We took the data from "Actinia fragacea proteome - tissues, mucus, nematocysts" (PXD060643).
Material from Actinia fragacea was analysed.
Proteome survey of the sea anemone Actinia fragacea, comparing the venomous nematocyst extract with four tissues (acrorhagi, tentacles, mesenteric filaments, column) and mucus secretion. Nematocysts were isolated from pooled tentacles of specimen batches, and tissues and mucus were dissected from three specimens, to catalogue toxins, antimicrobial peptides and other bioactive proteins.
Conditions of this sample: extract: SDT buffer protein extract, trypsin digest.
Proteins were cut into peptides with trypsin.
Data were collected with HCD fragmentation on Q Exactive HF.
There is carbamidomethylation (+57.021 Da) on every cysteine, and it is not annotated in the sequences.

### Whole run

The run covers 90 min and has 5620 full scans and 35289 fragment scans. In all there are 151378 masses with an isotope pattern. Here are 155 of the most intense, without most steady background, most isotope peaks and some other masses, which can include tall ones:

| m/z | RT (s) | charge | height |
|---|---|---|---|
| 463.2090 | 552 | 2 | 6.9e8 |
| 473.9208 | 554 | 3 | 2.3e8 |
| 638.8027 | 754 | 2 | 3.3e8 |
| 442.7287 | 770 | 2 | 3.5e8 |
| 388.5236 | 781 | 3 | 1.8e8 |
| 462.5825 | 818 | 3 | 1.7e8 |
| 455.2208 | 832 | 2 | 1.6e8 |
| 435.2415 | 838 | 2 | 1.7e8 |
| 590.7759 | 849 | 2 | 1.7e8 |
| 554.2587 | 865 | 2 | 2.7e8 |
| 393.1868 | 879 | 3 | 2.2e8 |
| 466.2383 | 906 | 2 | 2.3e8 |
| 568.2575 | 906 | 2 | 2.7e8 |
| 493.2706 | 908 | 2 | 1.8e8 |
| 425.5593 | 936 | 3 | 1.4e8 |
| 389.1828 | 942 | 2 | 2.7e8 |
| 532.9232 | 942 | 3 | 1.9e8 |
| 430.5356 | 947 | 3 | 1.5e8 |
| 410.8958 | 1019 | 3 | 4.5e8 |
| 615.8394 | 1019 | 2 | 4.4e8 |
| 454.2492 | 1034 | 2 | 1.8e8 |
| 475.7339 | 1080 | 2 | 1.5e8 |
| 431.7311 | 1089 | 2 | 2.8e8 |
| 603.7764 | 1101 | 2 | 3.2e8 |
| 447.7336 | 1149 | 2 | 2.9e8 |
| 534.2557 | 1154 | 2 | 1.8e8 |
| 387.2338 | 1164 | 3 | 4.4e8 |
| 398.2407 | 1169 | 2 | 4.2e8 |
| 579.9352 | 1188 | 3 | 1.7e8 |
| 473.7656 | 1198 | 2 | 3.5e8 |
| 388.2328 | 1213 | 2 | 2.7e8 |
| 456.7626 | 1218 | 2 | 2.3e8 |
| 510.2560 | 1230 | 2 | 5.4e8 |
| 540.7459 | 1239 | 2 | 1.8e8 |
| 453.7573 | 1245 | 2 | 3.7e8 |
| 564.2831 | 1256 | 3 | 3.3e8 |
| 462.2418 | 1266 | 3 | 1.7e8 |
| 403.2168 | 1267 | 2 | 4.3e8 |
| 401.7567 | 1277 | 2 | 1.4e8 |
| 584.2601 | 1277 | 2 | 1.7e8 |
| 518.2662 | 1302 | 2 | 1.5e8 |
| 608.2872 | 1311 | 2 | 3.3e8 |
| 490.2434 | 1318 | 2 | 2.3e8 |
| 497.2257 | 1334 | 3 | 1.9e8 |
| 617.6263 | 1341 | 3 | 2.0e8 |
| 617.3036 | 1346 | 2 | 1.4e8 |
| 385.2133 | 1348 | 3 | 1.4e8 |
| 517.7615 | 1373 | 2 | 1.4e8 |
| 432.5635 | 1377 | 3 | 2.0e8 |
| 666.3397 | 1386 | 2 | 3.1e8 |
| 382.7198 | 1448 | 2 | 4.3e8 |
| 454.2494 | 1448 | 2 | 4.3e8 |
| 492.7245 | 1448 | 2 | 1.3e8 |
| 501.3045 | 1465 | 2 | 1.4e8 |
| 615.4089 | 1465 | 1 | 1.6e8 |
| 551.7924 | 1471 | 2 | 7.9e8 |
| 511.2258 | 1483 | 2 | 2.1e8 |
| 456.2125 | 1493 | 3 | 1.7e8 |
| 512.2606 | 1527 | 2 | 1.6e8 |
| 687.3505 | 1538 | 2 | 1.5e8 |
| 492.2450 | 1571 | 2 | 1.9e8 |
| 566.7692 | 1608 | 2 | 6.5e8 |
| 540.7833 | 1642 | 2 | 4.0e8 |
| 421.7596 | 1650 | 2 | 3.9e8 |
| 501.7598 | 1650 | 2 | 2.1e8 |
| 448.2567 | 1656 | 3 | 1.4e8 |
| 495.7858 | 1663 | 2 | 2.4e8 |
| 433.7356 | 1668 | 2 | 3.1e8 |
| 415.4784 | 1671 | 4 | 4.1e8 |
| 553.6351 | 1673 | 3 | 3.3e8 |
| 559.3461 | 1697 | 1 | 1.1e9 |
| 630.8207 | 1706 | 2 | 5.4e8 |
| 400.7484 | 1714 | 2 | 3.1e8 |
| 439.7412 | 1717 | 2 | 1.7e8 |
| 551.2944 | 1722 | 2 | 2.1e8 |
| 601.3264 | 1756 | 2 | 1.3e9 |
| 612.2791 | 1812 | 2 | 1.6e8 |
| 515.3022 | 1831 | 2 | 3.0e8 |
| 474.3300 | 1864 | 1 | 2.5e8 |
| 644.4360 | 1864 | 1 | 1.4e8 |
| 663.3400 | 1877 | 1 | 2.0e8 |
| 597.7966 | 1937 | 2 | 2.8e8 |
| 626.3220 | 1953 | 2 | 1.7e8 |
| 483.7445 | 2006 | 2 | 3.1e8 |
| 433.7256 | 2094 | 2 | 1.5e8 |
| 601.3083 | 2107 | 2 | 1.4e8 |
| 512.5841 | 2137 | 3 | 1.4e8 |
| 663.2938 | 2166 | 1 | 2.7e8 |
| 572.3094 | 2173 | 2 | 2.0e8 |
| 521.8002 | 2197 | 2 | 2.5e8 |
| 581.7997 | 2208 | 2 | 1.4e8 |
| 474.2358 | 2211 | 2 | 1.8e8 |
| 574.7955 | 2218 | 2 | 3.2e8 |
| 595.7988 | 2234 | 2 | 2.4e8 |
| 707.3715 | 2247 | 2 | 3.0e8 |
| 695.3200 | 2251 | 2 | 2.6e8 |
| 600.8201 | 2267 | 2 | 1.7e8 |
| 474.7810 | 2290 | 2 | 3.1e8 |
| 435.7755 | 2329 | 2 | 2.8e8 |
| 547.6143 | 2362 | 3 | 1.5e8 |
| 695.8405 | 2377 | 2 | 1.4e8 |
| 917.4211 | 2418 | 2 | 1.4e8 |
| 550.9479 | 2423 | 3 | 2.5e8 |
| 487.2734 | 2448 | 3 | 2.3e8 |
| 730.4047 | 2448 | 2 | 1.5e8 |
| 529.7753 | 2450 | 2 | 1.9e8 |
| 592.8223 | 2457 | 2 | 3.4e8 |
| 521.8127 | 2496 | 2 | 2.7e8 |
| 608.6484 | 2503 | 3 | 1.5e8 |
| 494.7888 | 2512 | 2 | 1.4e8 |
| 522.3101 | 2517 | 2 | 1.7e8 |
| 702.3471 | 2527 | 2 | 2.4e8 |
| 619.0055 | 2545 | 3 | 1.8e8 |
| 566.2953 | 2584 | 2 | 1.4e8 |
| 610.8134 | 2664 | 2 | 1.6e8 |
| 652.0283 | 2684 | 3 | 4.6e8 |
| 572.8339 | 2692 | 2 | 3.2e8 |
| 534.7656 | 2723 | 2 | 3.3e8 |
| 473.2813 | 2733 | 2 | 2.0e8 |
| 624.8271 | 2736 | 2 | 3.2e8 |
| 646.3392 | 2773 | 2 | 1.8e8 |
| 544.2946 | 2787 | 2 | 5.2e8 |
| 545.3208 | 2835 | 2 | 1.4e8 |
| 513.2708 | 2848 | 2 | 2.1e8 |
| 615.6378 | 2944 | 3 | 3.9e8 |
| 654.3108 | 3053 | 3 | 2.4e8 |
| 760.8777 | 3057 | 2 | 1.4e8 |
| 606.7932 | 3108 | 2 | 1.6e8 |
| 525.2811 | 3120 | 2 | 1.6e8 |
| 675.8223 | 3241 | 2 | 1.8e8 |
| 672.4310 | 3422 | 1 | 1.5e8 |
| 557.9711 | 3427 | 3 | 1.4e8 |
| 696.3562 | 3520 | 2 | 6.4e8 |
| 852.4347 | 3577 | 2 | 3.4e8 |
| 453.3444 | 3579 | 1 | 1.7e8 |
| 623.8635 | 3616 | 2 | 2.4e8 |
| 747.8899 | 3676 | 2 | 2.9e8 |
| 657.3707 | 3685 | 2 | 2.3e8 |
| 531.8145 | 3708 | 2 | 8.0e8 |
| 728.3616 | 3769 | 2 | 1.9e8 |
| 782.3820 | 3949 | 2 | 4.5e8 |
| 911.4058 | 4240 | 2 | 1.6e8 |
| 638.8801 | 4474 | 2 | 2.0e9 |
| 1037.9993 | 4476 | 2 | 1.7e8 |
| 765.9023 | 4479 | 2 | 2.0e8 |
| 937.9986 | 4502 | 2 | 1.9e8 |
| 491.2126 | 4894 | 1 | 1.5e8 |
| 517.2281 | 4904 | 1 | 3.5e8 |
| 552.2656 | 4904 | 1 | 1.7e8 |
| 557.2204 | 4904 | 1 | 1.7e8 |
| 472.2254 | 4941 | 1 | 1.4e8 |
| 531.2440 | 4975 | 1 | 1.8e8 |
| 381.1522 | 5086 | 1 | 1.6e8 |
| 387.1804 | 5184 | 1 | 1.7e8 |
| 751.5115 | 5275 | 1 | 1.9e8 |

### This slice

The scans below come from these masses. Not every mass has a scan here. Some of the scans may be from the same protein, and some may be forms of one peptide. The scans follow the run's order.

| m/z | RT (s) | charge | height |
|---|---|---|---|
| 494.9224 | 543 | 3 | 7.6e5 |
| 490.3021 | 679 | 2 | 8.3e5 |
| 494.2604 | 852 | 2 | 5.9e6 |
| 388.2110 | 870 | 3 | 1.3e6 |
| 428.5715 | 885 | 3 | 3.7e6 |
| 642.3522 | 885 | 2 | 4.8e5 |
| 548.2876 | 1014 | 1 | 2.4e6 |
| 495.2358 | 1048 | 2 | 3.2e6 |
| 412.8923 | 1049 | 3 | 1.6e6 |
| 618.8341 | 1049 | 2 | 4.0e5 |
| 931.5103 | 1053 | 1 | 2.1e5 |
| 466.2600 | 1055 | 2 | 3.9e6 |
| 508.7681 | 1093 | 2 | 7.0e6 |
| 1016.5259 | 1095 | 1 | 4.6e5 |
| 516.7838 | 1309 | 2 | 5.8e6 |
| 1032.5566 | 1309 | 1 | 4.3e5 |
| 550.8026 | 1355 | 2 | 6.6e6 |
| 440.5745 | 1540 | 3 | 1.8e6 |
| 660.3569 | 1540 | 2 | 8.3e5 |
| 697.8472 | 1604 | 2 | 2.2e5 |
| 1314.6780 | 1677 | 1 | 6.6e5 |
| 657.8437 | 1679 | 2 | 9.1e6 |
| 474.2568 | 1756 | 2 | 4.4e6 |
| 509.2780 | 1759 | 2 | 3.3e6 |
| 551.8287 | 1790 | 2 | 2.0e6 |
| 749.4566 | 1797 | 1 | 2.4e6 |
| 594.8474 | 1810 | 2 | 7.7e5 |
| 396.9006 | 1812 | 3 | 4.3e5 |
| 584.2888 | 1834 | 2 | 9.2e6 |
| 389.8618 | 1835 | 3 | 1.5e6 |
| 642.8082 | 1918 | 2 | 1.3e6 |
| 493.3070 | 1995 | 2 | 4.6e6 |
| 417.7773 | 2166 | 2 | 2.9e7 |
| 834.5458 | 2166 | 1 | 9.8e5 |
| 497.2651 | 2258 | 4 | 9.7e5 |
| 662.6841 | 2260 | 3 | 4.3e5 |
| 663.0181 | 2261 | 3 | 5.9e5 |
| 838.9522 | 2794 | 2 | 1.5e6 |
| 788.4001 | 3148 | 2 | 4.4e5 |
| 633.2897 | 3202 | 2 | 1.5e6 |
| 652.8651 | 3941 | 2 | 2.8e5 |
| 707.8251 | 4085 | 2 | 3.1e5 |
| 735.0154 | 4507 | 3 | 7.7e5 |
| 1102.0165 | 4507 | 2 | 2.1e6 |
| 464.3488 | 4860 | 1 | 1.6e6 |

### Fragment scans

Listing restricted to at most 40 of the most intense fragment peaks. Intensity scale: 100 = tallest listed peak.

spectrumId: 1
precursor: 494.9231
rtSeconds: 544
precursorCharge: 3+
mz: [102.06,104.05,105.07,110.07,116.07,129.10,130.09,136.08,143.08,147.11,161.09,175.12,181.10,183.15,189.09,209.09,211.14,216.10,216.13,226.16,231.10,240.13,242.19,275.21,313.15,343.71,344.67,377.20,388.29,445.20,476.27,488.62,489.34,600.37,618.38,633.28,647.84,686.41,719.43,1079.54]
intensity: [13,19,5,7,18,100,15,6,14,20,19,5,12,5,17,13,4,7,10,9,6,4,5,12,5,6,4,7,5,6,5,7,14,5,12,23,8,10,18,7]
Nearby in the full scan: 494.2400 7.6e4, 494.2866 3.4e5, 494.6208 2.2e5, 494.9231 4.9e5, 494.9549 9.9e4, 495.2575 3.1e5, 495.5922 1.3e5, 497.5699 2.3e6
Ion assignments:
  147.11 y1
  275.21 y2
  388.29 y3
  489.34 y4
  618.38 y5
  719.43 y6
  1079.54 y9
  647.84 y11^2
  189.09 b2
  633.28 b6
  129.10 y1-18
  130.09 y1-17
  600.37 y5-18
  161.09 a2
  445.20 int SKND
  102.06 immonium E
  104.05 immonium M
Candidate: STSKNDMTETLKK - 0.99
From: Ribosome-binding protein 1-like (LOC116301044, A0A6P8IH09, Actinia tenebrosa)

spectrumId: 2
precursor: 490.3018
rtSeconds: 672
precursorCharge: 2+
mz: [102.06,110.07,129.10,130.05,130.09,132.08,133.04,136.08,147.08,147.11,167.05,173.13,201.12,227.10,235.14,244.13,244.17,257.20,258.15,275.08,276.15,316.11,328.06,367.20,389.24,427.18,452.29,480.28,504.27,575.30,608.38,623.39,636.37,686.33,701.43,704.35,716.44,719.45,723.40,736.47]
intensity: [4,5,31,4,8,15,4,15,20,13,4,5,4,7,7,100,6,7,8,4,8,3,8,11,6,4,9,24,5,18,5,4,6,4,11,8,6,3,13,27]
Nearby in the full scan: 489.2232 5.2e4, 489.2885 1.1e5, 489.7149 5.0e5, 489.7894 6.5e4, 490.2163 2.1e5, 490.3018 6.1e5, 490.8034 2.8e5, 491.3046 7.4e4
Ion assignments:
  147.08 y1
  244.13 y2
  723.40 y7
  257.20 b2
  623.39 b6
  736.47 b7
  130.05 y1-17
  227.10 y2-17
  719.45 b7-17
  367.20 int PPTA
  480.28 int PPTAL
Candidate: KKPPTALPQ - 0.98
From: Drebrin-like protein B (LOC116297894, A0A6P8I2N6, Actinia tenebrosa)

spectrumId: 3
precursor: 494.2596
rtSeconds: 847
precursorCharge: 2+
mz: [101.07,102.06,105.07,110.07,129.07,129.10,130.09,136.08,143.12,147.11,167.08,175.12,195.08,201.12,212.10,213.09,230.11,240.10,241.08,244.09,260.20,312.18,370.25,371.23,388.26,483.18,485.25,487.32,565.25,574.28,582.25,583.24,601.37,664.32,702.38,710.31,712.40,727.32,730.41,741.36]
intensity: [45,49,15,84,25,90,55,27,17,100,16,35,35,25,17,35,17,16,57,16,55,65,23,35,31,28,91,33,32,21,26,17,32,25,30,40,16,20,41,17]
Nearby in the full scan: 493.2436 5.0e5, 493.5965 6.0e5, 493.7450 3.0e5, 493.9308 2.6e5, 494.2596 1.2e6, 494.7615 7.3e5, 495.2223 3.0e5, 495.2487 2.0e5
Ion assignments:
  147.11 y1
  260.20 y2
  388.26 y3
  487.32 y4
  601.37 y5
  730.41 y6
  129.10 y1-18
  130.09 y1-17
  370.25 y3-18
  371.23 y3-17
  712.40 y6-18
  240.10 b2-18
  241.08 b2-17
  483.18 b4-18
  582.25 b5-18
  583.24 b5-17
  710.31 b6-18
  101.07 a1
  230.11 a2
  485.25 precursor-18^2
  244.09 int EN
  102.06 immonium E
Candidate: QEENVQLK - 0.99
From: Ribosome-binding protein 1-like (LOC116301044, A0A6P8IH09, Actinia tenebrosa)

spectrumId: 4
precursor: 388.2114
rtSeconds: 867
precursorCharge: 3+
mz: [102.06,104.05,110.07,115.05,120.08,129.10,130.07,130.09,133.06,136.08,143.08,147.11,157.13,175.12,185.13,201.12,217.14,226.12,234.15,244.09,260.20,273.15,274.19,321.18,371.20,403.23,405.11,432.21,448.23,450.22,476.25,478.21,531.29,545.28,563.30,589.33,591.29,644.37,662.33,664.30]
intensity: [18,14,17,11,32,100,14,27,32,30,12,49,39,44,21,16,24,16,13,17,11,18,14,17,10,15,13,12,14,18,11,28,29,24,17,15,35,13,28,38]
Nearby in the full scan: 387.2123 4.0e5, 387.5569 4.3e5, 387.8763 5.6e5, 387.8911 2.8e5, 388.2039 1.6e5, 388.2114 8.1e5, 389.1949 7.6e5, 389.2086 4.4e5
Ion assignments:
  147.11 y1
  234.15 y2
  321.18 y3
  450.22 y4
  563.30 y5
  403.23 y7^2
  244.09 b2
  129.10 y1-18
  130.09 y1-17
  432.21 y4-18
  102.06 immonium E
Candidate: DQLNKIESSK isolated at M+1 - 0.99
From: Ribosome-binding protein 1-like (LOC116301044, A0A6P8IH09, Actinia tenebrosa)

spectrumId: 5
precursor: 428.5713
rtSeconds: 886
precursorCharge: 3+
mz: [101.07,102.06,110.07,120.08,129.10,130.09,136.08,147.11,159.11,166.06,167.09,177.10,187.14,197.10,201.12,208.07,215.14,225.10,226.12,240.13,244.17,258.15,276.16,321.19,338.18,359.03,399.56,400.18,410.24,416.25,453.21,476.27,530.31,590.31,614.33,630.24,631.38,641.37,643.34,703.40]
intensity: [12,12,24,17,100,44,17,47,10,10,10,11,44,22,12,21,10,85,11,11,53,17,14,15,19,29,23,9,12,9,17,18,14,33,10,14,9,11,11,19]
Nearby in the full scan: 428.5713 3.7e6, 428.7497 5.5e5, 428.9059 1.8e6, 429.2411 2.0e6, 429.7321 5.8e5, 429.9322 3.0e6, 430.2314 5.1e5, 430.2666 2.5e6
Ion assignments:
  147.11 y1
  276.16 y2
  476.27 y4
  590.31 y5
  703.40 y6
  416.25 y7^2
  530.31 y9^2
  399.56 y10^3
  225.10 b2
  338.18 b3
  453.21 b4
  129.10 y1-18
  130.09 y1-17
  258.15 y2-18
  197.10 a2
  201.12 int SL
  102.06 immonium E
  110.07 immonium H
Candidate: SHLDKINSLEK - 0.99
From: Ribosome-binding protein 1-like (LOC116301044, A0A6P8IH09, Actinia tenebrosa)

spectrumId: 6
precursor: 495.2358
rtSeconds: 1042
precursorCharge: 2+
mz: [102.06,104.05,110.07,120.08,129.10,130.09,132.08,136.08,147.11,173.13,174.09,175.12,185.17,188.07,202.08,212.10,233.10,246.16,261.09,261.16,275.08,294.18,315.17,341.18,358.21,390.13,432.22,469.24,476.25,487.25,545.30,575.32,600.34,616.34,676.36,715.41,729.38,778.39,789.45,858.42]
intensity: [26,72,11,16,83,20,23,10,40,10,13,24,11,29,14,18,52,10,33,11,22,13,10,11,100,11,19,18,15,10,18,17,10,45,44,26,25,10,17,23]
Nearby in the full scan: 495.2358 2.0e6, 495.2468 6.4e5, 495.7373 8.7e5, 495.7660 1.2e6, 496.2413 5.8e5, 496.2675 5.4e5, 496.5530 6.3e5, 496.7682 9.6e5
Ion assignments:
  147.11 y1
  261.16 y2
  358.21 y3
  487.25 y4
  600.34 y5
  729.38 y6
  858.42 y7
  261.09 b2
  390.13 b3
  129.10 y1-18
  130.09 y1-17
  341.18 y3-17
  469.24 y4-18
  233.10 a2
  212.10 int PN
  102.06 immonium E
  104.05 immonium M
Candidate: MEELEPNK - 0.99
From: FK506-binding protein 5-like (LOC116290839, A0A6P8HFQ2, Actinia tenebrosa)

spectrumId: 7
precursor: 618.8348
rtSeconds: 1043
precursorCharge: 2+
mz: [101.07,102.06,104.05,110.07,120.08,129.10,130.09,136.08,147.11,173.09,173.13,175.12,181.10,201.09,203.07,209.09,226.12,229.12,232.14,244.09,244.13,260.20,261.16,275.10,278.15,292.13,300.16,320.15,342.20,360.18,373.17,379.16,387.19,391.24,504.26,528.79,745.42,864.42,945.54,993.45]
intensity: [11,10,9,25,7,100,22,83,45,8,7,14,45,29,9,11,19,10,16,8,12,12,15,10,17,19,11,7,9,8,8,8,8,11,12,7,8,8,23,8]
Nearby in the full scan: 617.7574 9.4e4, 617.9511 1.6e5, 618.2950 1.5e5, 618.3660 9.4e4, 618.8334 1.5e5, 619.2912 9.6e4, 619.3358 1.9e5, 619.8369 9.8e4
Ion assignments:
  147.11 y1
  261.16 y2
  745.42 y6
  945.54 y8
  292.13 b2
  379.16 b3
  129.10 y1-18
  130.09 y1-17
  244.13 y2-17
  528.79 y9-17^2
  275.10 b2-17
  101.07 immonium Q
  136.08 immonium Y
Candidate: YQSLKDQLNK - 0.99
From: Ribosome-binding protein 1-like (LOC116301044, A0A6P8IH09, Actinia tenebrosa)

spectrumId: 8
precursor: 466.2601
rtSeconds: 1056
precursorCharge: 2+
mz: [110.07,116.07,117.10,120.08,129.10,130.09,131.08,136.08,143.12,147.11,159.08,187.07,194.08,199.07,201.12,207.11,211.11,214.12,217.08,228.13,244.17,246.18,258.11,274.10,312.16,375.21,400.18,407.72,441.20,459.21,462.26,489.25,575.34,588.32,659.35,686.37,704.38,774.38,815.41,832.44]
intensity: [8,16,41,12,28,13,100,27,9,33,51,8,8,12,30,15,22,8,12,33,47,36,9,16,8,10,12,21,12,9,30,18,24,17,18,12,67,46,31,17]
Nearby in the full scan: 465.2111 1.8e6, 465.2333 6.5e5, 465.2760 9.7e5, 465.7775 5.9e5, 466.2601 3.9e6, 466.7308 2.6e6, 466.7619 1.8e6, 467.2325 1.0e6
Ion assignments:
  147.11 y1
  246.18 y2
  462.26 y4
  575.34 y5
  704.38 y6
  832.44 y7
  228.13 b2
  129.10 y1-18
  130.09 y1-17
  686.37 y6-18
  815.41 y7-17
  407.72 y7-18^2
  211.11 b2-17
  459.21 int ELSE
Candidate: VQELSEVK - 0.99
From: Ribosome-binding protein 1-like (LOC116301044, A0A6P8IH09, Actinia tenebrosa)

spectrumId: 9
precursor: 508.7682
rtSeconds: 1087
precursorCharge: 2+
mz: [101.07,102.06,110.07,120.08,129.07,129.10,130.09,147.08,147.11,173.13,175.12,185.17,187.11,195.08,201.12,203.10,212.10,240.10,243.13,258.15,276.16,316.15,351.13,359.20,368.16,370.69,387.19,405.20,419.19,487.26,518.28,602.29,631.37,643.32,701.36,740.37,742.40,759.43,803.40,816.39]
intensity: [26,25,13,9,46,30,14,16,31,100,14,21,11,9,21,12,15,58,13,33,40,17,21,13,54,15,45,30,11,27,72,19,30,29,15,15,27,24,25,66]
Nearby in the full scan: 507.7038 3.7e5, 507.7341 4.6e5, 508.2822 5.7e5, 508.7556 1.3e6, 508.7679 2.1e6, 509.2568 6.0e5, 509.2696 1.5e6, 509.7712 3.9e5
Ion assignments:
  147.11 y1
  276.16 y2
  405.20 y3
  518.28 y4
  631.37 y5
  759.43 y6
  129.10 y1-18
  130.09 y1-17
  258.15 y2-18
  387.19 y3-18
  742.40 y6-17
  240.10 b2-18
  368.16 b3-18
  102.06 a1
  243.13 int LE
  101.07 immonium Q
Candidate: EQQILEEK - 0.99
From: Ribosome-binding protein 1-like (LOC116301044, A0A6P8IH09, Actinia tenebrosa)

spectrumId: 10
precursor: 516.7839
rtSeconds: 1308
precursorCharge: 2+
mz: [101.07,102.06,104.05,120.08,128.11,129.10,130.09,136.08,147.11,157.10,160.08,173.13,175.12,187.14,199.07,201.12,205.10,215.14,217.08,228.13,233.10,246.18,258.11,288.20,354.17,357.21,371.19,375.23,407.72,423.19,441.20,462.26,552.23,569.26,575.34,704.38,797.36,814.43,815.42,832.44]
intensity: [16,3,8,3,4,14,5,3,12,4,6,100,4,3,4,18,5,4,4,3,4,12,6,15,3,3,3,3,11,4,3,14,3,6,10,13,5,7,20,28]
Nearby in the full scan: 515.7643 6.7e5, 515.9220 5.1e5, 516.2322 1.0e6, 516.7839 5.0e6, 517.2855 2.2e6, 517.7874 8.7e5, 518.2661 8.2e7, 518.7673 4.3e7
Against scan 8, the neutral mass is about 101.05 Da heavier. Shared peaks include that scan's y1, y2, y4, y5, y6 and y7.
Ion assignments:
  147.11 y1
  246.18 y2
  375.23 y3
  462.26 y4
  575.34 y5
  704.38 y6
  832.44 y7
  201.12 b2
  129.10 y1-18
  130.09 y1-17
  357.21 y3-18
  814.43 y7-18
  815.42 y7-17
  407.72 y7-18^2
  441.20 b4-17
  173.13 a2
  199.07 int SE-18
  217.08 int SE
  228.13 int VQ
  258.11 int QE
  371.19 int QEL
  101.07 immonium Q
  102.06 immonium E
Candidate: TVQELSEVK - 0.99
From: Ribosome-binding protein 1-like (LOC116301044, A0A6P8IH09, Actinia tenebrosa)

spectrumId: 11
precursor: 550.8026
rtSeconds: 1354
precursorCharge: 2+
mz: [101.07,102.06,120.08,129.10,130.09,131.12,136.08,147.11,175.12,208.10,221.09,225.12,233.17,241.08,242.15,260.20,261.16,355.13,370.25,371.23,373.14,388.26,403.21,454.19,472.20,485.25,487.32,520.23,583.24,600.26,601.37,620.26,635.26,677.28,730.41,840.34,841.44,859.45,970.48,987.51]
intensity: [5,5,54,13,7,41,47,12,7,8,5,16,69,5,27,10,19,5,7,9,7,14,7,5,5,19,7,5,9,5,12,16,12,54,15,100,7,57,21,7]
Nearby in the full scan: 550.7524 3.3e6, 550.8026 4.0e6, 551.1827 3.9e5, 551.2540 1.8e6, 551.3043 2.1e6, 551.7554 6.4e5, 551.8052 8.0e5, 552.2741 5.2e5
Against scan 3, the neutral mass is about 113.09 Da heavier. The peaks in common include that scan's y1, y2, y3, y4, y5 and y6.
Ion assignments:
  147.11 y1
  260.20 y2
  388.26 y3
  487.32 y4
  601.37 y5
  730.41 y6
  859.45 y7
  987.51 y8
  242.15 b2
  129.10 y1-18
  130.09 y1-17
  370.25 y3-18
  371.23 y3-17
  841.44 y7-18
  970.48 y8-17
  485.25 y8-18^2
  225.12 b2-17
  355.13 int EEN-18
  373.14 int EEN
  472.20 int EENV
  101.07 immonium Q
  102.06 immonium E
Candidate: LQEENVQLK - 0.99
From: Ribosome-binding protein 1-like (LOC116301044, A0A6P8IH09, Actinia tenebrosa)
Likely co-fragmented peptide: FIYGGCGGNR, 2+, precursor 550.75. Ions: y1 175.12, b2 261.16, y4 403.21, y6 620.26, y7 677.28, y8 840.34

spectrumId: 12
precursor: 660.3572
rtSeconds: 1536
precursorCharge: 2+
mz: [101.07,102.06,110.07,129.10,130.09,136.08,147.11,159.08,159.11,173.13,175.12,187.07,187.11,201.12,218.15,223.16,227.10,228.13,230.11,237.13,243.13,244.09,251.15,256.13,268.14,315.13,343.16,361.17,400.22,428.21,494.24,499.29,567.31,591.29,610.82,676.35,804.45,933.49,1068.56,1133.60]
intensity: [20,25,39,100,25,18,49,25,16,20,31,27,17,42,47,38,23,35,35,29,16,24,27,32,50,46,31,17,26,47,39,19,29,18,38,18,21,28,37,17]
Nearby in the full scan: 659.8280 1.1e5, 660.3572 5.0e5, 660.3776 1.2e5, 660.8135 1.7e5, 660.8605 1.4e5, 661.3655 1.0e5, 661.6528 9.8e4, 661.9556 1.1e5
Ion assignments:
  147.11 y1
  218.15 y2
  676.35 y6
  804.45 y7
  933.49 y8
  1133.60 y10
  567.31 y10^2
  610.82 y11^2
  187.11 b2
  129.10 y1-18
  130.09 y1-17
  201.12 y2-17
  256.13 b3-18
  159.11 a2
  102.06 immonium E
Candidate: VSSLEKDLTEAK - 0.99
From: Ribosome-binding protein 1-like (LOC116301044, A0A6P8IH09, Actinia tenebrosa)

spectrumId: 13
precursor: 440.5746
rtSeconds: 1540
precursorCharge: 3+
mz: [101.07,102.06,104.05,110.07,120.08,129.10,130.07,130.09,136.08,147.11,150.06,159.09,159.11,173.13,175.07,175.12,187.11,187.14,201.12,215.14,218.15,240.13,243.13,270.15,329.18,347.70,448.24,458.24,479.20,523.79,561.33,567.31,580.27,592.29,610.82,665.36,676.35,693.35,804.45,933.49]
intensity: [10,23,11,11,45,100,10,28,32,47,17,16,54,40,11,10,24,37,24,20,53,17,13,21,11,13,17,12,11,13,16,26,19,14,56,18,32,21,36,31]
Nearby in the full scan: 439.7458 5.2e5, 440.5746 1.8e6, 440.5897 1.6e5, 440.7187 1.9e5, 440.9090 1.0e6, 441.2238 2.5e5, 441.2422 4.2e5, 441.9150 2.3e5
The same neutral mass as scan 12, at another charge and at about the same time. Shared peaks include that scan's b2, y1, y2, y6, y7, y8, y10^2 and y11^2.
Ion assignments:
  147.11 y1
  218.15 y2
  448.24 y4
  561.33 y5
  676.35 y6
  804.45 y7
  933.49 y8
  523.79 y9^2
  567.31 y10^2
  610.82 y11^2
  187.11 b2
  129.10 y1-18
  130.09 y1-17
  201.12 y2-17
  329.18 y3-18
  458.24 y8-18^2
  159.11 a2
  175.07 int SS
  187.14 int LT-28
  215.14 int LT
  243.13 int LE
  102.06 immonium E
Candidate: VSSLEKDLTEAK - 0.99
From: Ribosome-binding protein 1-like (LOC116301044, A0A6P8IH09, Actinia tenebrosa)

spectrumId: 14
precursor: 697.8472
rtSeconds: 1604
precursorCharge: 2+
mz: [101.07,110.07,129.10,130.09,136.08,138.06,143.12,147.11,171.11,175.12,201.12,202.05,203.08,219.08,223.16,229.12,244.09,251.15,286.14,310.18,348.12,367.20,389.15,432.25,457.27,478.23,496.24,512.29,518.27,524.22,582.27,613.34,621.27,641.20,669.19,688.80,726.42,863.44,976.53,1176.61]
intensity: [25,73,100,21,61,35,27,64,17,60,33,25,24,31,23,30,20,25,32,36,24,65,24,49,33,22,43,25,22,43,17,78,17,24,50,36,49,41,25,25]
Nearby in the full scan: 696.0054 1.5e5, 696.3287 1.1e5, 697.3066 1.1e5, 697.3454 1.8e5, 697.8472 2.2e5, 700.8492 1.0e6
Ion assignments:
  147.11 y1
  863.44 y8
  976.53 y9
  1176.61 y11
  219.08 b2
  348.12 b3
  129.10 y1-18
  130.09 y1-17
  101.07 immonium Q
Candidate: AM(+15.99)EALSATE(+14.02)QSVK - 0.35; other - 0.65
From: Ribosome-binding protein 1-like (LOC116301044, A0A6P8IH09, Actinia tenebrosa), if the peptide is right

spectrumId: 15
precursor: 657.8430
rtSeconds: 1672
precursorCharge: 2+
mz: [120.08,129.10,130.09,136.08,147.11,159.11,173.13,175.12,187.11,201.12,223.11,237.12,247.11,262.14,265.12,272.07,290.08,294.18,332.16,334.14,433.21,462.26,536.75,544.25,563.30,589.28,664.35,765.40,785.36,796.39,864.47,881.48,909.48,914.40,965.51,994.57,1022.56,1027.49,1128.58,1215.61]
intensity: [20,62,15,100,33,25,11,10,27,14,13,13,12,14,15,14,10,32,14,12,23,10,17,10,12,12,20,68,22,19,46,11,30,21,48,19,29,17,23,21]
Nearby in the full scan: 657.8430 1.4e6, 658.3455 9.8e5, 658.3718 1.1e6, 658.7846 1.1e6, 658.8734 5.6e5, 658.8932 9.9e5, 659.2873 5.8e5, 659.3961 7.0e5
Ion assignments:
  147.11 y1
  262.14 y2
  462.26 y4
  563.30 y5
  664.35 y6
  765.40 y7
  864.47 y8
  965.51 y9
  1128.58 y10
  1215.61 y11
  187.11 b2
  129.10 y1-18
  130.09 y1-17
  332.16 b3-18
  433.21 b4-18
  159.11 a2
  173.13 int TV-28
  201.12 int TV
  237.12 int YT-28
  247.11 int YT-18
  265.12 int YT
  136.08 immonium Y
Candidate: VSYTVTTTTVDK - 0.99
From: FK506-binding protein 5-like (LOC116290839, A0A6P8HFQ2, Actinia tenebrosa)

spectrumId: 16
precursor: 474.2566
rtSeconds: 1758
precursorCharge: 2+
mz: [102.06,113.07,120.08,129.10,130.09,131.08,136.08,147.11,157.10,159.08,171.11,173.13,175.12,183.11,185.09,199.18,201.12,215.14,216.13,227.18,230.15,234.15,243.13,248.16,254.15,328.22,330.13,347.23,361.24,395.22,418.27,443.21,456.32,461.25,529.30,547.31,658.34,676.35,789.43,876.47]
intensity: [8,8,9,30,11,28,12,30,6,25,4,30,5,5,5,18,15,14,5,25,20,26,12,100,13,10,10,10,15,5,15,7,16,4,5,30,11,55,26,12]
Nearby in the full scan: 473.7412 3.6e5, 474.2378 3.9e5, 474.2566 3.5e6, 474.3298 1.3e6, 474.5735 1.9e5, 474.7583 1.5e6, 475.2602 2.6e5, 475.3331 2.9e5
Ion assignments:
  147.11 y1
  234.15 y2
  347.23 y3
  418.27 y4
  547.31 y5
  676.35 y6
  789.43 y7
  395.22 y7^2
  876.47 y8
  159.08 b2
  129.10 y1-18
  130.09 y1-17
  216.13 y2-18
  201.12 y4-17^2
  529.30 y5-18
  658.34 y6-18
  254.15 b3-18
  131.08 a2
  215.14 int LE-28
  243.13 int LE
  330.13 int EEA
  443.21 int LEEA
  102.06 immonium E
Candidate: ASLEEALSK - 0.99
From: Ribosome-binding protein 1-like (LOC116301044, A0A6P8IH09, Actinia tenebrosa)

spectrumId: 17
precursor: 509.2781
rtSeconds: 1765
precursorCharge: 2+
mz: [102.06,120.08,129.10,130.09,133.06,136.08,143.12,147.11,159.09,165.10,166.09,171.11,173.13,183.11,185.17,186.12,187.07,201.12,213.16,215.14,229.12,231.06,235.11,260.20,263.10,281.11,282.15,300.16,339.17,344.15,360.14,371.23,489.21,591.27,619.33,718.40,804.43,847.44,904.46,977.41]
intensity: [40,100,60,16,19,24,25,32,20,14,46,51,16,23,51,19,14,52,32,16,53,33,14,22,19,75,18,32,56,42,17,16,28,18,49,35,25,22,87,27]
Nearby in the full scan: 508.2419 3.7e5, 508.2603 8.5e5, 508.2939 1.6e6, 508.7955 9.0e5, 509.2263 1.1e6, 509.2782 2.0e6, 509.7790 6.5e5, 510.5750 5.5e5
Ion assignments:
  147.11 y1
  260.20 y2
  619.33 y5
  718.40 y6
  847.44 y7
  904.46 y8
  171.11 b2
  300.16 b3
  129.10 y1-18
  130.09 y1-17
  371.23 y3-18
  282.15 b3-18
  143.12 a2
  360.14 int TEE
  102.06 immonium E
Candidate: LGEVTEELK - 0.99
From: Ribosome-binding protein 1-like (LOC116301044, A0A6P8IH09, Actinia tenebrosa)

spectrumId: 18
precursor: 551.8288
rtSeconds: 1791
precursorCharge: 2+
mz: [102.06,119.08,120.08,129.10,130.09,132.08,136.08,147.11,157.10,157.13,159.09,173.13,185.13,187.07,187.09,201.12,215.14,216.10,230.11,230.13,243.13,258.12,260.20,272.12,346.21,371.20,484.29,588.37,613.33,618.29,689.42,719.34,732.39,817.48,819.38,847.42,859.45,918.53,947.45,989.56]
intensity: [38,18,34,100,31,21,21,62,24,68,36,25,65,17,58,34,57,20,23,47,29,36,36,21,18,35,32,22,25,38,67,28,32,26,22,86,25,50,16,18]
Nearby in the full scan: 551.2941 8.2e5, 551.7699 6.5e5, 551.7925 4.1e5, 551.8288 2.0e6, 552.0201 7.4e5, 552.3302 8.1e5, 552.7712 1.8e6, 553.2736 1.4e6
Ion assignments:
  147.11 y1
  260.20 y2
  588.37 y5
  689.42 y6
  817.48 y7
  918.53 y8
  989.56 y9
  185.13 b2
  129.10 y1-18
  130.09 y1-17
  157.13 a2
Candidate: LATQTTNLLK - 0.99
From: Syntaxin-7-like (LOC116295920, A0A6P8HWI9, Actinia tenebrosa)

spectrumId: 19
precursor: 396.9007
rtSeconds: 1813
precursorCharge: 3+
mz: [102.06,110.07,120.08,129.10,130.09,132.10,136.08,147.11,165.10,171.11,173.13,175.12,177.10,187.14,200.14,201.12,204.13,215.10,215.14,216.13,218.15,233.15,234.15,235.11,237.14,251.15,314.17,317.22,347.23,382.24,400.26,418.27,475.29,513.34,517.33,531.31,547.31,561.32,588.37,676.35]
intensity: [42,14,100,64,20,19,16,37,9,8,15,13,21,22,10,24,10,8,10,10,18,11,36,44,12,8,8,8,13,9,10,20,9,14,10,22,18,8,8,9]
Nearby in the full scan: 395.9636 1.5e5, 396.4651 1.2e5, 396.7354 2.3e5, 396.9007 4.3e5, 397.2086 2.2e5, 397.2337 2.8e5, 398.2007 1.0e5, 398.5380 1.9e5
Compared with scan 16, this peptide measures about 241.18 Da heavier. Shared peaks include scan 16's y1, y2, y3, y4, y5 and y6. Shifted by that mass: scan 16's b2 to 400.26 (b4 here).
Ion assignments:
  147.11 y1
  234.15 y2
  347.23 y3
  418.27 y4
  547.31 y5
  676.35 y6
  400.26 b4
  513.34 b5
  129.10 y1-18
  130.09 y1-17
  216.13 y2-18
  201.12 y4-17^2
  382.24 b4-18
  314.17 int EAL
  102.06 immonium E
Candidate: KIASLEEALSK - 0.99
From: Ribosome-binding protein 1-like (LOC116301044, A0A6P8IH09, Actinia tenebrosa)

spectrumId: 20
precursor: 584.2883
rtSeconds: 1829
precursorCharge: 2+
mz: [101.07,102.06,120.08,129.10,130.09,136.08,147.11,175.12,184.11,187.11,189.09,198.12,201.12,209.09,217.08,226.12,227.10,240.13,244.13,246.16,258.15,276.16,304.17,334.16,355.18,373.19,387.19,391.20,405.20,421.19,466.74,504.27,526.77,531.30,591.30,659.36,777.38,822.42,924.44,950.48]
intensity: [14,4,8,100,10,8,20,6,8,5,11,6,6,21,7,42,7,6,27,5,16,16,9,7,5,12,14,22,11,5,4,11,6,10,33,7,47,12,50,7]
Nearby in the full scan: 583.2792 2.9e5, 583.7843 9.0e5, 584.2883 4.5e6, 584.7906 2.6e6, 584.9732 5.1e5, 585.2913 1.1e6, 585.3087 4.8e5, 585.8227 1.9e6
Ion assignments:
  147.11 y1
  276.16 y2
  405.20 y3
  504.27 y4
  591.30 y5
  777.38 y6
  924.44 y7
  526.77 y8^2
  244.13 b2
  391.20 b3
  129.10 y1-18
  130.09 y1-17
  258.15 y2-18
  387.19 y3-18
  226.12 b2-18
  227.10 b2-17
  373.19 b3-18
  187.11 int SV
  334.16 int FW
  421.19 int FWS
  102.06 immonium E
  120.08 immonium F
Candidate: DKFWSVEEK - 0.99
From: Drebrin-like protein B (LOC116297894, A0A6P8I2N6, Actinia tenebrosa)

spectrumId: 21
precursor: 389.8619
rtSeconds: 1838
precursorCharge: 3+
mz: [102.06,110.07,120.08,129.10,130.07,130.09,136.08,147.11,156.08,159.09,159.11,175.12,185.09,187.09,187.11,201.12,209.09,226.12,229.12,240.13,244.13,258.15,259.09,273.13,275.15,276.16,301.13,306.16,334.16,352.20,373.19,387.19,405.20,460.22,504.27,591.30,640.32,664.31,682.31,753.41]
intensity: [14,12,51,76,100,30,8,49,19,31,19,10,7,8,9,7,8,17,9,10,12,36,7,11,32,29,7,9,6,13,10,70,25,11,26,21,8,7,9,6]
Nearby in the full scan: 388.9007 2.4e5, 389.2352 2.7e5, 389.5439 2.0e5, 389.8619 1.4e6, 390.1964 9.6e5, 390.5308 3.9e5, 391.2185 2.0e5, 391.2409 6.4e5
The same neutral mass as scan 20, at another charge and at about the same time. Recurring here: scan 20's b2, y1, y2, y3, y4 and y5.
Ion assignments:
  147.11 y1
  276.16 y2
  405.20 y3
  504.27 y4
  591.30 y5
  244.13 b2
  664.31 b5
  129.10 y1-18
  130.09 y1-17
  258.15 y2-18
  387.19 y3-18
  226.12 b2-18
  373.19 b3-18
  159.11 int SV-28
  187.11 int SV
  201.12 int VE-28
  229.12 int VE
  259.09 int EE
  306.16 int FW-28
  334.16 int FW
  102.06 immonium E
  120.08 immonium F
  159.09 immonium W
Candidate: DKFWSVEEK - 0.99
From: Drebrin-like protein B (LOC116297894, A0A6P8I2N6, Actinia tenebrosa)

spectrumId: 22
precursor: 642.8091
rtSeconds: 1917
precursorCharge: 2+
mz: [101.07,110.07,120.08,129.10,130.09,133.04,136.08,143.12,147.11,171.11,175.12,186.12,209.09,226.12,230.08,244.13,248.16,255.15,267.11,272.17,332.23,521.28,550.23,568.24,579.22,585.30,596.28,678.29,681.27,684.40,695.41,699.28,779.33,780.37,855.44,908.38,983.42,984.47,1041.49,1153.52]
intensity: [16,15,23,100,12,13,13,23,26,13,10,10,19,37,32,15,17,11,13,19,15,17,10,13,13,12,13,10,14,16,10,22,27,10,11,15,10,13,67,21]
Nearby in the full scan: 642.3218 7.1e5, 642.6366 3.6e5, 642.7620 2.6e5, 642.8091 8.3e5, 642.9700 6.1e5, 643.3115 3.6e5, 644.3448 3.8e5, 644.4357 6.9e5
Ion assignments:
  147.11 y1
  248.16 y2
  521.28 y4
  780.37 y6
  984.47 y8
  1041.49 y9
  585.30 y10^2
  244.13 b2
  129.10 y1-18
  130.09 y1-17
  226.12 b2-18
  120.08 immonium F
  133.04 immonium C(cam)
Candidate: DKGGFCVCLTK - 0.99
From: Profilin (LOC116300304, A0A6P8IC35, Actinia tenebrosa)

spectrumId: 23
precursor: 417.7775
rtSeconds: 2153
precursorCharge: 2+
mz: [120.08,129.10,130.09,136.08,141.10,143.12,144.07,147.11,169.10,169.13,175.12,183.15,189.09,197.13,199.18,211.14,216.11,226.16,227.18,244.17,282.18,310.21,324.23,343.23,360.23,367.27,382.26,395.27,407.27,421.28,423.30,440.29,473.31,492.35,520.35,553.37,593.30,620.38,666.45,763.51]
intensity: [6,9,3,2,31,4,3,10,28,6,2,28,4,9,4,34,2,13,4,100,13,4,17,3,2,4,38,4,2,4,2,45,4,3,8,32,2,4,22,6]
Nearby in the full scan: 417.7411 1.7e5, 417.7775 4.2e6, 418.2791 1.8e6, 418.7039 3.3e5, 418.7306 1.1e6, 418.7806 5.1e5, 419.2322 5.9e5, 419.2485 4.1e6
Ion assignments:
  147.11 y1
  244.17 y2
  343.23 y3
  440.29 y4
  553.37 y5
  666.45 y6
  763.51 y7
  382.26 y7^2
  169.10 b2
  282.18 b3
  395.27 b4
  129.10 y1-18
  130.09 y1-17
  226.16 y2-18
  141.10 a2
  367.27 a4
  169.13 int PV-28
  183.15 int PI-28
  197.13 int PV
  199.18 int II-28
  211.14 int PI
  227.18 int II
  310.21 int IPV
  324.23 int PII
  407.27 int IPVP
  421.28 int PIIP
  423.30 int IIPV
  520.35 int PIIPV
Candidate: APIIPVPK - 0.99
From: Drebrin-like protein B (LOC116297894, A0A6P8I2N6, Actinia tenebrosa)

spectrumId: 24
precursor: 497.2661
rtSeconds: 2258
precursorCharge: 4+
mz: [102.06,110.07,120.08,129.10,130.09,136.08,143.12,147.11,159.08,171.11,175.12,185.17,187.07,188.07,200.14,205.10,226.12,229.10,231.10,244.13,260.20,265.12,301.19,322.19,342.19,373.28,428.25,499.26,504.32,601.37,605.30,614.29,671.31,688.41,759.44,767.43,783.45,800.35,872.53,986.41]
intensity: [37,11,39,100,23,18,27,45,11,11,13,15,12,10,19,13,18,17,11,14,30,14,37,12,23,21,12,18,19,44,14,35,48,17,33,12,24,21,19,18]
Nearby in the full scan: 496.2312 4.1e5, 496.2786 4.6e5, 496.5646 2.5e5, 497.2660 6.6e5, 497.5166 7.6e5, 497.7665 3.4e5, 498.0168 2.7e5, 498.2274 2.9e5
Ion assignments:
  147.11 y1
  260.20 y2
  373.28 y3
  504.32 y4
  601.37 y5
  301.19 y5^2
  688.41 y6
  759.44 y7
  872.53 y8
  171.11 b2
  499.26 b5
  614.29 b6
  671.31 b7
  800.35 b8
  986.41 b10
  129.10 y1-18
  130.09 y1-17
  428.25 y8-17^2
  605.30 b12-18^2
  143.12 a2
  159.08 int AS
  187.07 int GE
  229.10 int PM
  244.13 int DK
  342.19 int PML
  102.06 immonium E
Candidate: AVRGDDGEADKLASPMLLK - 0.99
From: Protein/nucleic acid deglycase DJ-1-like (LOC116308103, A0A6P8J3W3, Actinia tenebrosa)

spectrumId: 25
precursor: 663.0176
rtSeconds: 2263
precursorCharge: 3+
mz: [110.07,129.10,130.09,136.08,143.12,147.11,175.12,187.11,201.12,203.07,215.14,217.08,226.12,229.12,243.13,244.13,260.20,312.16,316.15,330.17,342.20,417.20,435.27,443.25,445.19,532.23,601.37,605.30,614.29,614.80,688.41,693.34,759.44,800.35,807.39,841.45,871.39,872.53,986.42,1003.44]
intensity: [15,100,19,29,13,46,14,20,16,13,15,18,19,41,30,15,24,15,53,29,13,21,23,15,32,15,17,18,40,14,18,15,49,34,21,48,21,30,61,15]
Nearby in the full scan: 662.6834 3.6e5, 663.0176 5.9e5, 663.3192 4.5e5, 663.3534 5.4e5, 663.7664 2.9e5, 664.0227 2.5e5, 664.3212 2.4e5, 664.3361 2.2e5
Ion assignments:
  147.11 y1
  260.20 y2
  601.37 y5
  688.41 y6
  759.44 y7
  872.53 y8
  614.29 b6
  800.35 b8
  871.39 b9
  986.42 b10
  693.34 b14^2
  807.39 b16^2
  129.10 y1-18
  130.09 y1-17
  605.30 b12-18^2
  143.12 a2
Candidate: AVRGDDGEADKLASPMLLK isolated at M+1 - 0.99
From: Protein/nucleic acid deglycase DJ-1-like (LOC116308103, A0A6P8J3W3, Actinia tenebrosa)

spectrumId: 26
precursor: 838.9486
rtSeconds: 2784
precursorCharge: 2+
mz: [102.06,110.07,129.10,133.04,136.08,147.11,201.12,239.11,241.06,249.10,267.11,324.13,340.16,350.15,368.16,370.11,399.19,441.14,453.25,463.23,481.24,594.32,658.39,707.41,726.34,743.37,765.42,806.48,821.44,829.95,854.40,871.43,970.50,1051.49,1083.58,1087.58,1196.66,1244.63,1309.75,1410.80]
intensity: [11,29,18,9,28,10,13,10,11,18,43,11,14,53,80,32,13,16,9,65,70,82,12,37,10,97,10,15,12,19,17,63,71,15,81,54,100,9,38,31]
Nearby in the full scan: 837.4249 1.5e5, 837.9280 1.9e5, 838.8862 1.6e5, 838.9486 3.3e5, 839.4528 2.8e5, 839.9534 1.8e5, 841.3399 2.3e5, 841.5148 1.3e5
Ion assignments: none made
Candidate: no peptide assigned

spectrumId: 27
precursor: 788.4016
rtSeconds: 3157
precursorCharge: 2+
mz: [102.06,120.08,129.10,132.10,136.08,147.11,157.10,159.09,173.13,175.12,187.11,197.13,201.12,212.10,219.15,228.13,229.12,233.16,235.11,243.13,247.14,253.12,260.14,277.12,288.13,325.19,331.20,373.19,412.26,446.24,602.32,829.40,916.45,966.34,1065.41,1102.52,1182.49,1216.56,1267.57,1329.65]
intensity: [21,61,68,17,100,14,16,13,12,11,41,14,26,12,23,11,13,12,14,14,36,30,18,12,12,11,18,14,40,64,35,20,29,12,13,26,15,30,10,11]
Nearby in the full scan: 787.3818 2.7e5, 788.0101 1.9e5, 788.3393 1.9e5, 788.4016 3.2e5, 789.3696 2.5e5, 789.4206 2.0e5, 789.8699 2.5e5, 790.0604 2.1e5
Ion assignments:
  175.12 y1
  446.24 y4
  602.32 y6
  916.45 y9
  1102.52 y10
  1216.56 y11
  1329.65 y12
  247.14 b2
  219.15 a2
  102.06 immonium E
  120.08 immonium F
  159.09 immonium W
Candidate: VFINWQGEGVPSSR - 0.99
From: Drebrin-like protein B (LOC116297894, A0A6P8I2N6, Actinia tenebrosa)

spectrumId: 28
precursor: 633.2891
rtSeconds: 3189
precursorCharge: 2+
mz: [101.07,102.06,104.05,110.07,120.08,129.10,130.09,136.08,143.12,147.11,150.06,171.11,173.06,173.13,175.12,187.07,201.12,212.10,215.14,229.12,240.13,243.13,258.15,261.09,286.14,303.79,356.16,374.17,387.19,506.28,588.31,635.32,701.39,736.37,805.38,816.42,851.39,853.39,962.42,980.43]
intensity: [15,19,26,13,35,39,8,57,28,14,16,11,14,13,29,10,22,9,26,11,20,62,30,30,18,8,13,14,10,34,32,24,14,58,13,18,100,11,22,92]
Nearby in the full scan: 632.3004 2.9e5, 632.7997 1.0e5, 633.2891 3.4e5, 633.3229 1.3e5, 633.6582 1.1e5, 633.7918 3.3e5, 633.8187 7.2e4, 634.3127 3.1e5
Ion assignments:
  175.12 y1
  506.28 y4
  635.32 y5
  736.37 y6
  851.39 y7
  980.43 y8
  173.06 b2
  286.14 b3
  962.42 y8-18
  258.15 a3
  143.12 int GL-28
  171.11 int GL
  215.14 int LE-28
  243.13 int LE
  102.06 immonium E
  104.05 immonium M
Candidate: N(+0.98)GLEDTESMLR - 0.98
From: Ribosome-binding protein 1-like (LOC116301044, A0A6P8IH09, Actinia tenebrosa)

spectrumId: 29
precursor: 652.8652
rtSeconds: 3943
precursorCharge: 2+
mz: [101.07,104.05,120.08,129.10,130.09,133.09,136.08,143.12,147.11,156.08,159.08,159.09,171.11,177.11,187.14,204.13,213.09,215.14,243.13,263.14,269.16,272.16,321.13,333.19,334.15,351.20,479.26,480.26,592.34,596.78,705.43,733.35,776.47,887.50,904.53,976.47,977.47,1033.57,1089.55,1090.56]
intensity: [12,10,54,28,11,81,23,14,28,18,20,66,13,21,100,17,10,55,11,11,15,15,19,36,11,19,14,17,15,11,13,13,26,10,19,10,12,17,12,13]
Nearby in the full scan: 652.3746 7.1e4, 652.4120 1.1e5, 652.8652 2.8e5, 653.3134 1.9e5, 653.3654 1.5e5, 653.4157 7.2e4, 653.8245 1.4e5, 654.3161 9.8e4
Ion assignments: none made
Candidate: none found

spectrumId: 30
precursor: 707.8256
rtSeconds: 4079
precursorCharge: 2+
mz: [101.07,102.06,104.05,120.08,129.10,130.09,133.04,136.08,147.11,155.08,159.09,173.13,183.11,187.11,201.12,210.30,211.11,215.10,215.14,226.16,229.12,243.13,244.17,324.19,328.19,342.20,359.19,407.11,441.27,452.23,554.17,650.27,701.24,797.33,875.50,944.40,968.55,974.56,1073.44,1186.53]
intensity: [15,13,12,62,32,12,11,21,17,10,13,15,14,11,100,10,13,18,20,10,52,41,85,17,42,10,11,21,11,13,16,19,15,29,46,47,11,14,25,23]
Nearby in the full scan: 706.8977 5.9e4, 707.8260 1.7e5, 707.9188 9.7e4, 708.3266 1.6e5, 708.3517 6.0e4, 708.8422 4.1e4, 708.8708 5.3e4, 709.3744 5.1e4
Ion assignments:
  147.11 y1
  244.17 y2
  359.19 y3
  650.27 y5
  797.33 y6
  944.40 y7
  1073.44 y8
  1186.53 y9
  229.12 b2
  342.20 b3
  129.10 y1-18
  130.09 y1-17
  226.16 y2-18
  211.11 b2-18
  324.19 b3-18
  102.06 a1
  201.12 a2
  215.14 int LE-28
  243.13 int LE
  407.11 int CMD
  554.17 int FCMD
  104.05 immonium M
  120.08 immonium F
  133.04 immonium C(cam)
Candidate: EVLEFFCMDPK - 0.99
From: Protein diaphanous homolog 2-like isoform X1 (LOC116294643, A0A6P8HZV1, Actinia tenebrosa)

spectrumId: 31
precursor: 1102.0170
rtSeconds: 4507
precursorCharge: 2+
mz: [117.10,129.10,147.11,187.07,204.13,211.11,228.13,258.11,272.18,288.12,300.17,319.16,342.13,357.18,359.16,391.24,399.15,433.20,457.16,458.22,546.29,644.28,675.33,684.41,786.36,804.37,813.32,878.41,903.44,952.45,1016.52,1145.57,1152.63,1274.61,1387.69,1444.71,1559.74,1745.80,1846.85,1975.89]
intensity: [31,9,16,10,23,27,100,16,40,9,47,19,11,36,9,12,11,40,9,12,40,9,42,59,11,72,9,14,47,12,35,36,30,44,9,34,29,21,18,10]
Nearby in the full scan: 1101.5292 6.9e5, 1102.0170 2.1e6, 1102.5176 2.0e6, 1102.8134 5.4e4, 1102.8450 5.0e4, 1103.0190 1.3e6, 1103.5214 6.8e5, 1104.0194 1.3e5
Ion assignments:
  147.11 y1
  204.13 y2
  319.16 y3
  433.20 y4
  546.29 y5
  675.33 y6
  804.37 y7
  903.44 y8
  1016.52 y9
  1145.57 y10
  1274.61 y11
  1387.69 y12
  1444.71 y13
  1559.74 y14
  1745.80 y16
  1846.85 y17
  1975.89 y18
  228.13 b2
  357.18 b3
  458.22 b4
  644.28 b6
  129.10 y1-18
  786.36 y7-18
  211.11 b2-17
  187.07 int GE
  258.11 int QE
  288.12 int ETG
  359.16 int QET
Candidate: VQETGEDGLEELVEELNDGK - 0.99
From: Drebrin-like protein B (LOC116297894, A0A6P8I2N6, Actinia tenebrosa)

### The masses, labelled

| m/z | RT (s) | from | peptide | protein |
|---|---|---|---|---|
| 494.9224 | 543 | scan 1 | STSKNDMTETLKK | Ribosome-binding protein 1-like (A0A6P8IH09) |
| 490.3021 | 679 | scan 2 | KKPPTALPQ | Drebrin-like protein B (A0A6P8I2N6) |
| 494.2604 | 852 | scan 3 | QEENVQLK | Ribosome-binding protein 1-like (A0A6P8IH09) |
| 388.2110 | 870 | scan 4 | DQLNKIESSK isolated at M+1 | Ribosome-binding protein 1-like (A0A6P8IH09) |
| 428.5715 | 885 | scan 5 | SHLDKINSLEK | Ribosome-binding protein 1-like (A0A6P8IH09) |
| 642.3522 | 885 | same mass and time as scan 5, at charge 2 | SHLDKINSLEK | Ribosome-binding protein 1-like (A0A6P8IH09) |
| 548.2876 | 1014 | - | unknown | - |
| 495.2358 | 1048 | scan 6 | MEELEPNK | FK506-binding protein 5-like (A0A6P8HFQ2) |
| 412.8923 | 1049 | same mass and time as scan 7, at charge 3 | YQSLKDQLNK | Ribosome-binding protein 1-like (A0A6P8IH09) |
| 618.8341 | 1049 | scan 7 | YQSLKDQLNK | Ribosome-binding protein 1-like (A0A6P8IH09) |
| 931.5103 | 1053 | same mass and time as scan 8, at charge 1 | VQELSEVK | Ribosome-binding protein 1-like (A0A6P8IH09) |
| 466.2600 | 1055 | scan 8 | VQELSEVK | Ribosome-binding protein 1-like (A0A6P8IH09) |
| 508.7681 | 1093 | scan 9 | EQQILEEK | Ribosome-binding protein 1-like (A0A6P8IH09) |
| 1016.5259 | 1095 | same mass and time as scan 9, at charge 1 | EQQILEEK | Ribosome-binding protein 1-like (A0A6P8IH09) |
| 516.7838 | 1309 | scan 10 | TVQELSEVK | Ribosome-binding protein 1-like (A0A6P8IH09) |
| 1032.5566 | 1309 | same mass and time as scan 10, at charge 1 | TVQELSEVK | Ribosome-binding protein 1-like (A0A6P8IH09) |
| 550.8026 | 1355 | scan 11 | LQEENVQLK | Ribosome-binding protein 1-like (A0A6P8IH09) |
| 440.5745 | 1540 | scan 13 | VSSLEKDLTEAK | Ribosome-binding protein 1-like (A0A6P8IH09) |
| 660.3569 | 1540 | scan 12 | VSSLEKDLTEAK | Ribosome-binding protein 1-like (A0A6P8IH09) |
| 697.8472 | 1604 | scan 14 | AM(+15.99)EALSATE(+14.02)QSVK (only a guess) | Ribosome-binding protein 1-like (A0A6P8IH09), if the peptide is right |
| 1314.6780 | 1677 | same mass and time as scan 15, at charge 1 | VSYTVTTTTVDK | FK506-binding protein 5-like (A0A6P8HFQ2) |
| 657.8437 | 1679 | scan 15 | VSYTVTTTTVDK | FK506-binding protein 5-like (A0A6P8HFQ2) |
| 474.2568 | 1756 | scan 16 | ASLEEALSK | Ribosome-binding protein 1-like (A0A6P8IH09) |
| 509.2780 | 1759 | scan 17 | LGEVTEELK | Ribosome-binding protein 1-like (A0A6P8IH09) |
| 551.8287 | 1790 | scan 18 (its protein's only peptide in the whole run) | LATQTTNLLK | Syntaxin-7-like (A0A6P8HWI9) (rests on one peptide) |
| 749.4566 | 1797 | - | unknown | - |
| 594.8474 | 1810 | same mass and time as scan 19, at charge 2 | KIASLEEALSK | Ribosome-binding protein 1-like (A0A6P8IH09) |
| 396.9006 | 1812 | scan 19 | KIASLEEALSK | Ribosome-binding protein 1-like (A0A6P8IH09) |
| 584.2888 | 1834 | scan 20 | DKFWSVEEK | Drebrin-like protein B (A0A6P8I2N6) |
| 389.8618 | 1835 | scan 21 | DKFWSVEEK | Drebrin-like protein B (A0A6P8I2N6) |
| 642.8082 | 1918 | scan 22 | DKGGFCVCLTK | Profilin (A0A6P8IC35) |
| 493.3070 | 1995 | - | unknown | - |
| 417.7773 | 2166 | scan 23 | APIIPVPK | Drebrin-like protein B (A0A6P8I2N6) |
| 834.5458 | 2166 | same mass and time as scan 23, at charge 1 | APIIPVPK | Drebrin-like protein B (A0A6P8I2N6) |
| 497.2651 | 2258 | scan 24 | AVRGDDGEADKLASPMLLK | Protein/nucleic acid deglycase DJ-1-like (A0A6P8J3W3) |
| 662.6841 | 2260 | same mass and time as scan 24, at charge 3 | AVRGDDGEADKLASPMLLK | Protein/nucleic acid deglycase DJ-1-like (A0A6P8J3W3) |
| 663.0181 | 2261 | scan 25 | AVRGDDGEADKLASPMLLK isolated at M+1 | Protein/nucleic acid deglycase DJ-1-like (A0A6P8J3W3) |
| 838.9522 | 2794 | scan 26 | unknown | - |
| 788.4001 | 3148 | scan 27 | VFINWQGEGVPSSR | Drebrin-like protein B (A0A6P8I2N6) |
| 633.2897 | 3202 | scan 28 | N(+0.98)GLEDTESMLR | Ribosome-binding protein 1-like (A0A6P8IH09) |
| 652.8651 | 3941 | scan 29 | unknown | - |
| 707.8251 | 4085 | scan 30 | EVLEFFCMDPK | Protein diaphanous homolog 2-like isoform X1 (A0A6P8HZV1) |
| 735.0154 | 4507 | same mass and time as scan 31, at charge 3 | VQETGEDGLEELVEELNDGK | Drebrin-like protein B (A0A6P8I2N6) |
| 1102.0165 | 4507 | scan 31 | VQETGEDGLEELVEELNDGK | Drebrin-like protein B (A0A6P8I2N6) |
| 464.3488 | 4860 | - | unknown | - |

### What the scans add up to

- Scans 1, 3, 4, 5, 7, 8, 9, 10, 11, 12, 13, 16, 17, 19 and 28: 14 peptides of Ribosome-binding protein 1-like (LOC116301044, A0A6P8IH09, Actinia tenebrosa). These scans cover residues 259-271, 277-284, 369-377, 453-461, 481-495, 816-826, 857-868, 873-883, 950-958 and 988-998 of its 1109 residues. Scan 14 may belong here too.
- Scans 2, 20, 21, 23, 27 and 31: 5 peptides of Drebrin-like protein B (LOC116297894, A0A6P8I2N6, Actinia tenebrosa). These scans cover residues 42-61, 80-93, 175-183, 308-316 and 359-366 of its 594 residues.
- Scans 6 and 15: 2 peptides of FK506-binding protein 5-like (LOC116290839, A0A6P8HFQ2, Actinia tenebrosa). These scans cover residues 312-319 and 323-334 of its 643 residues.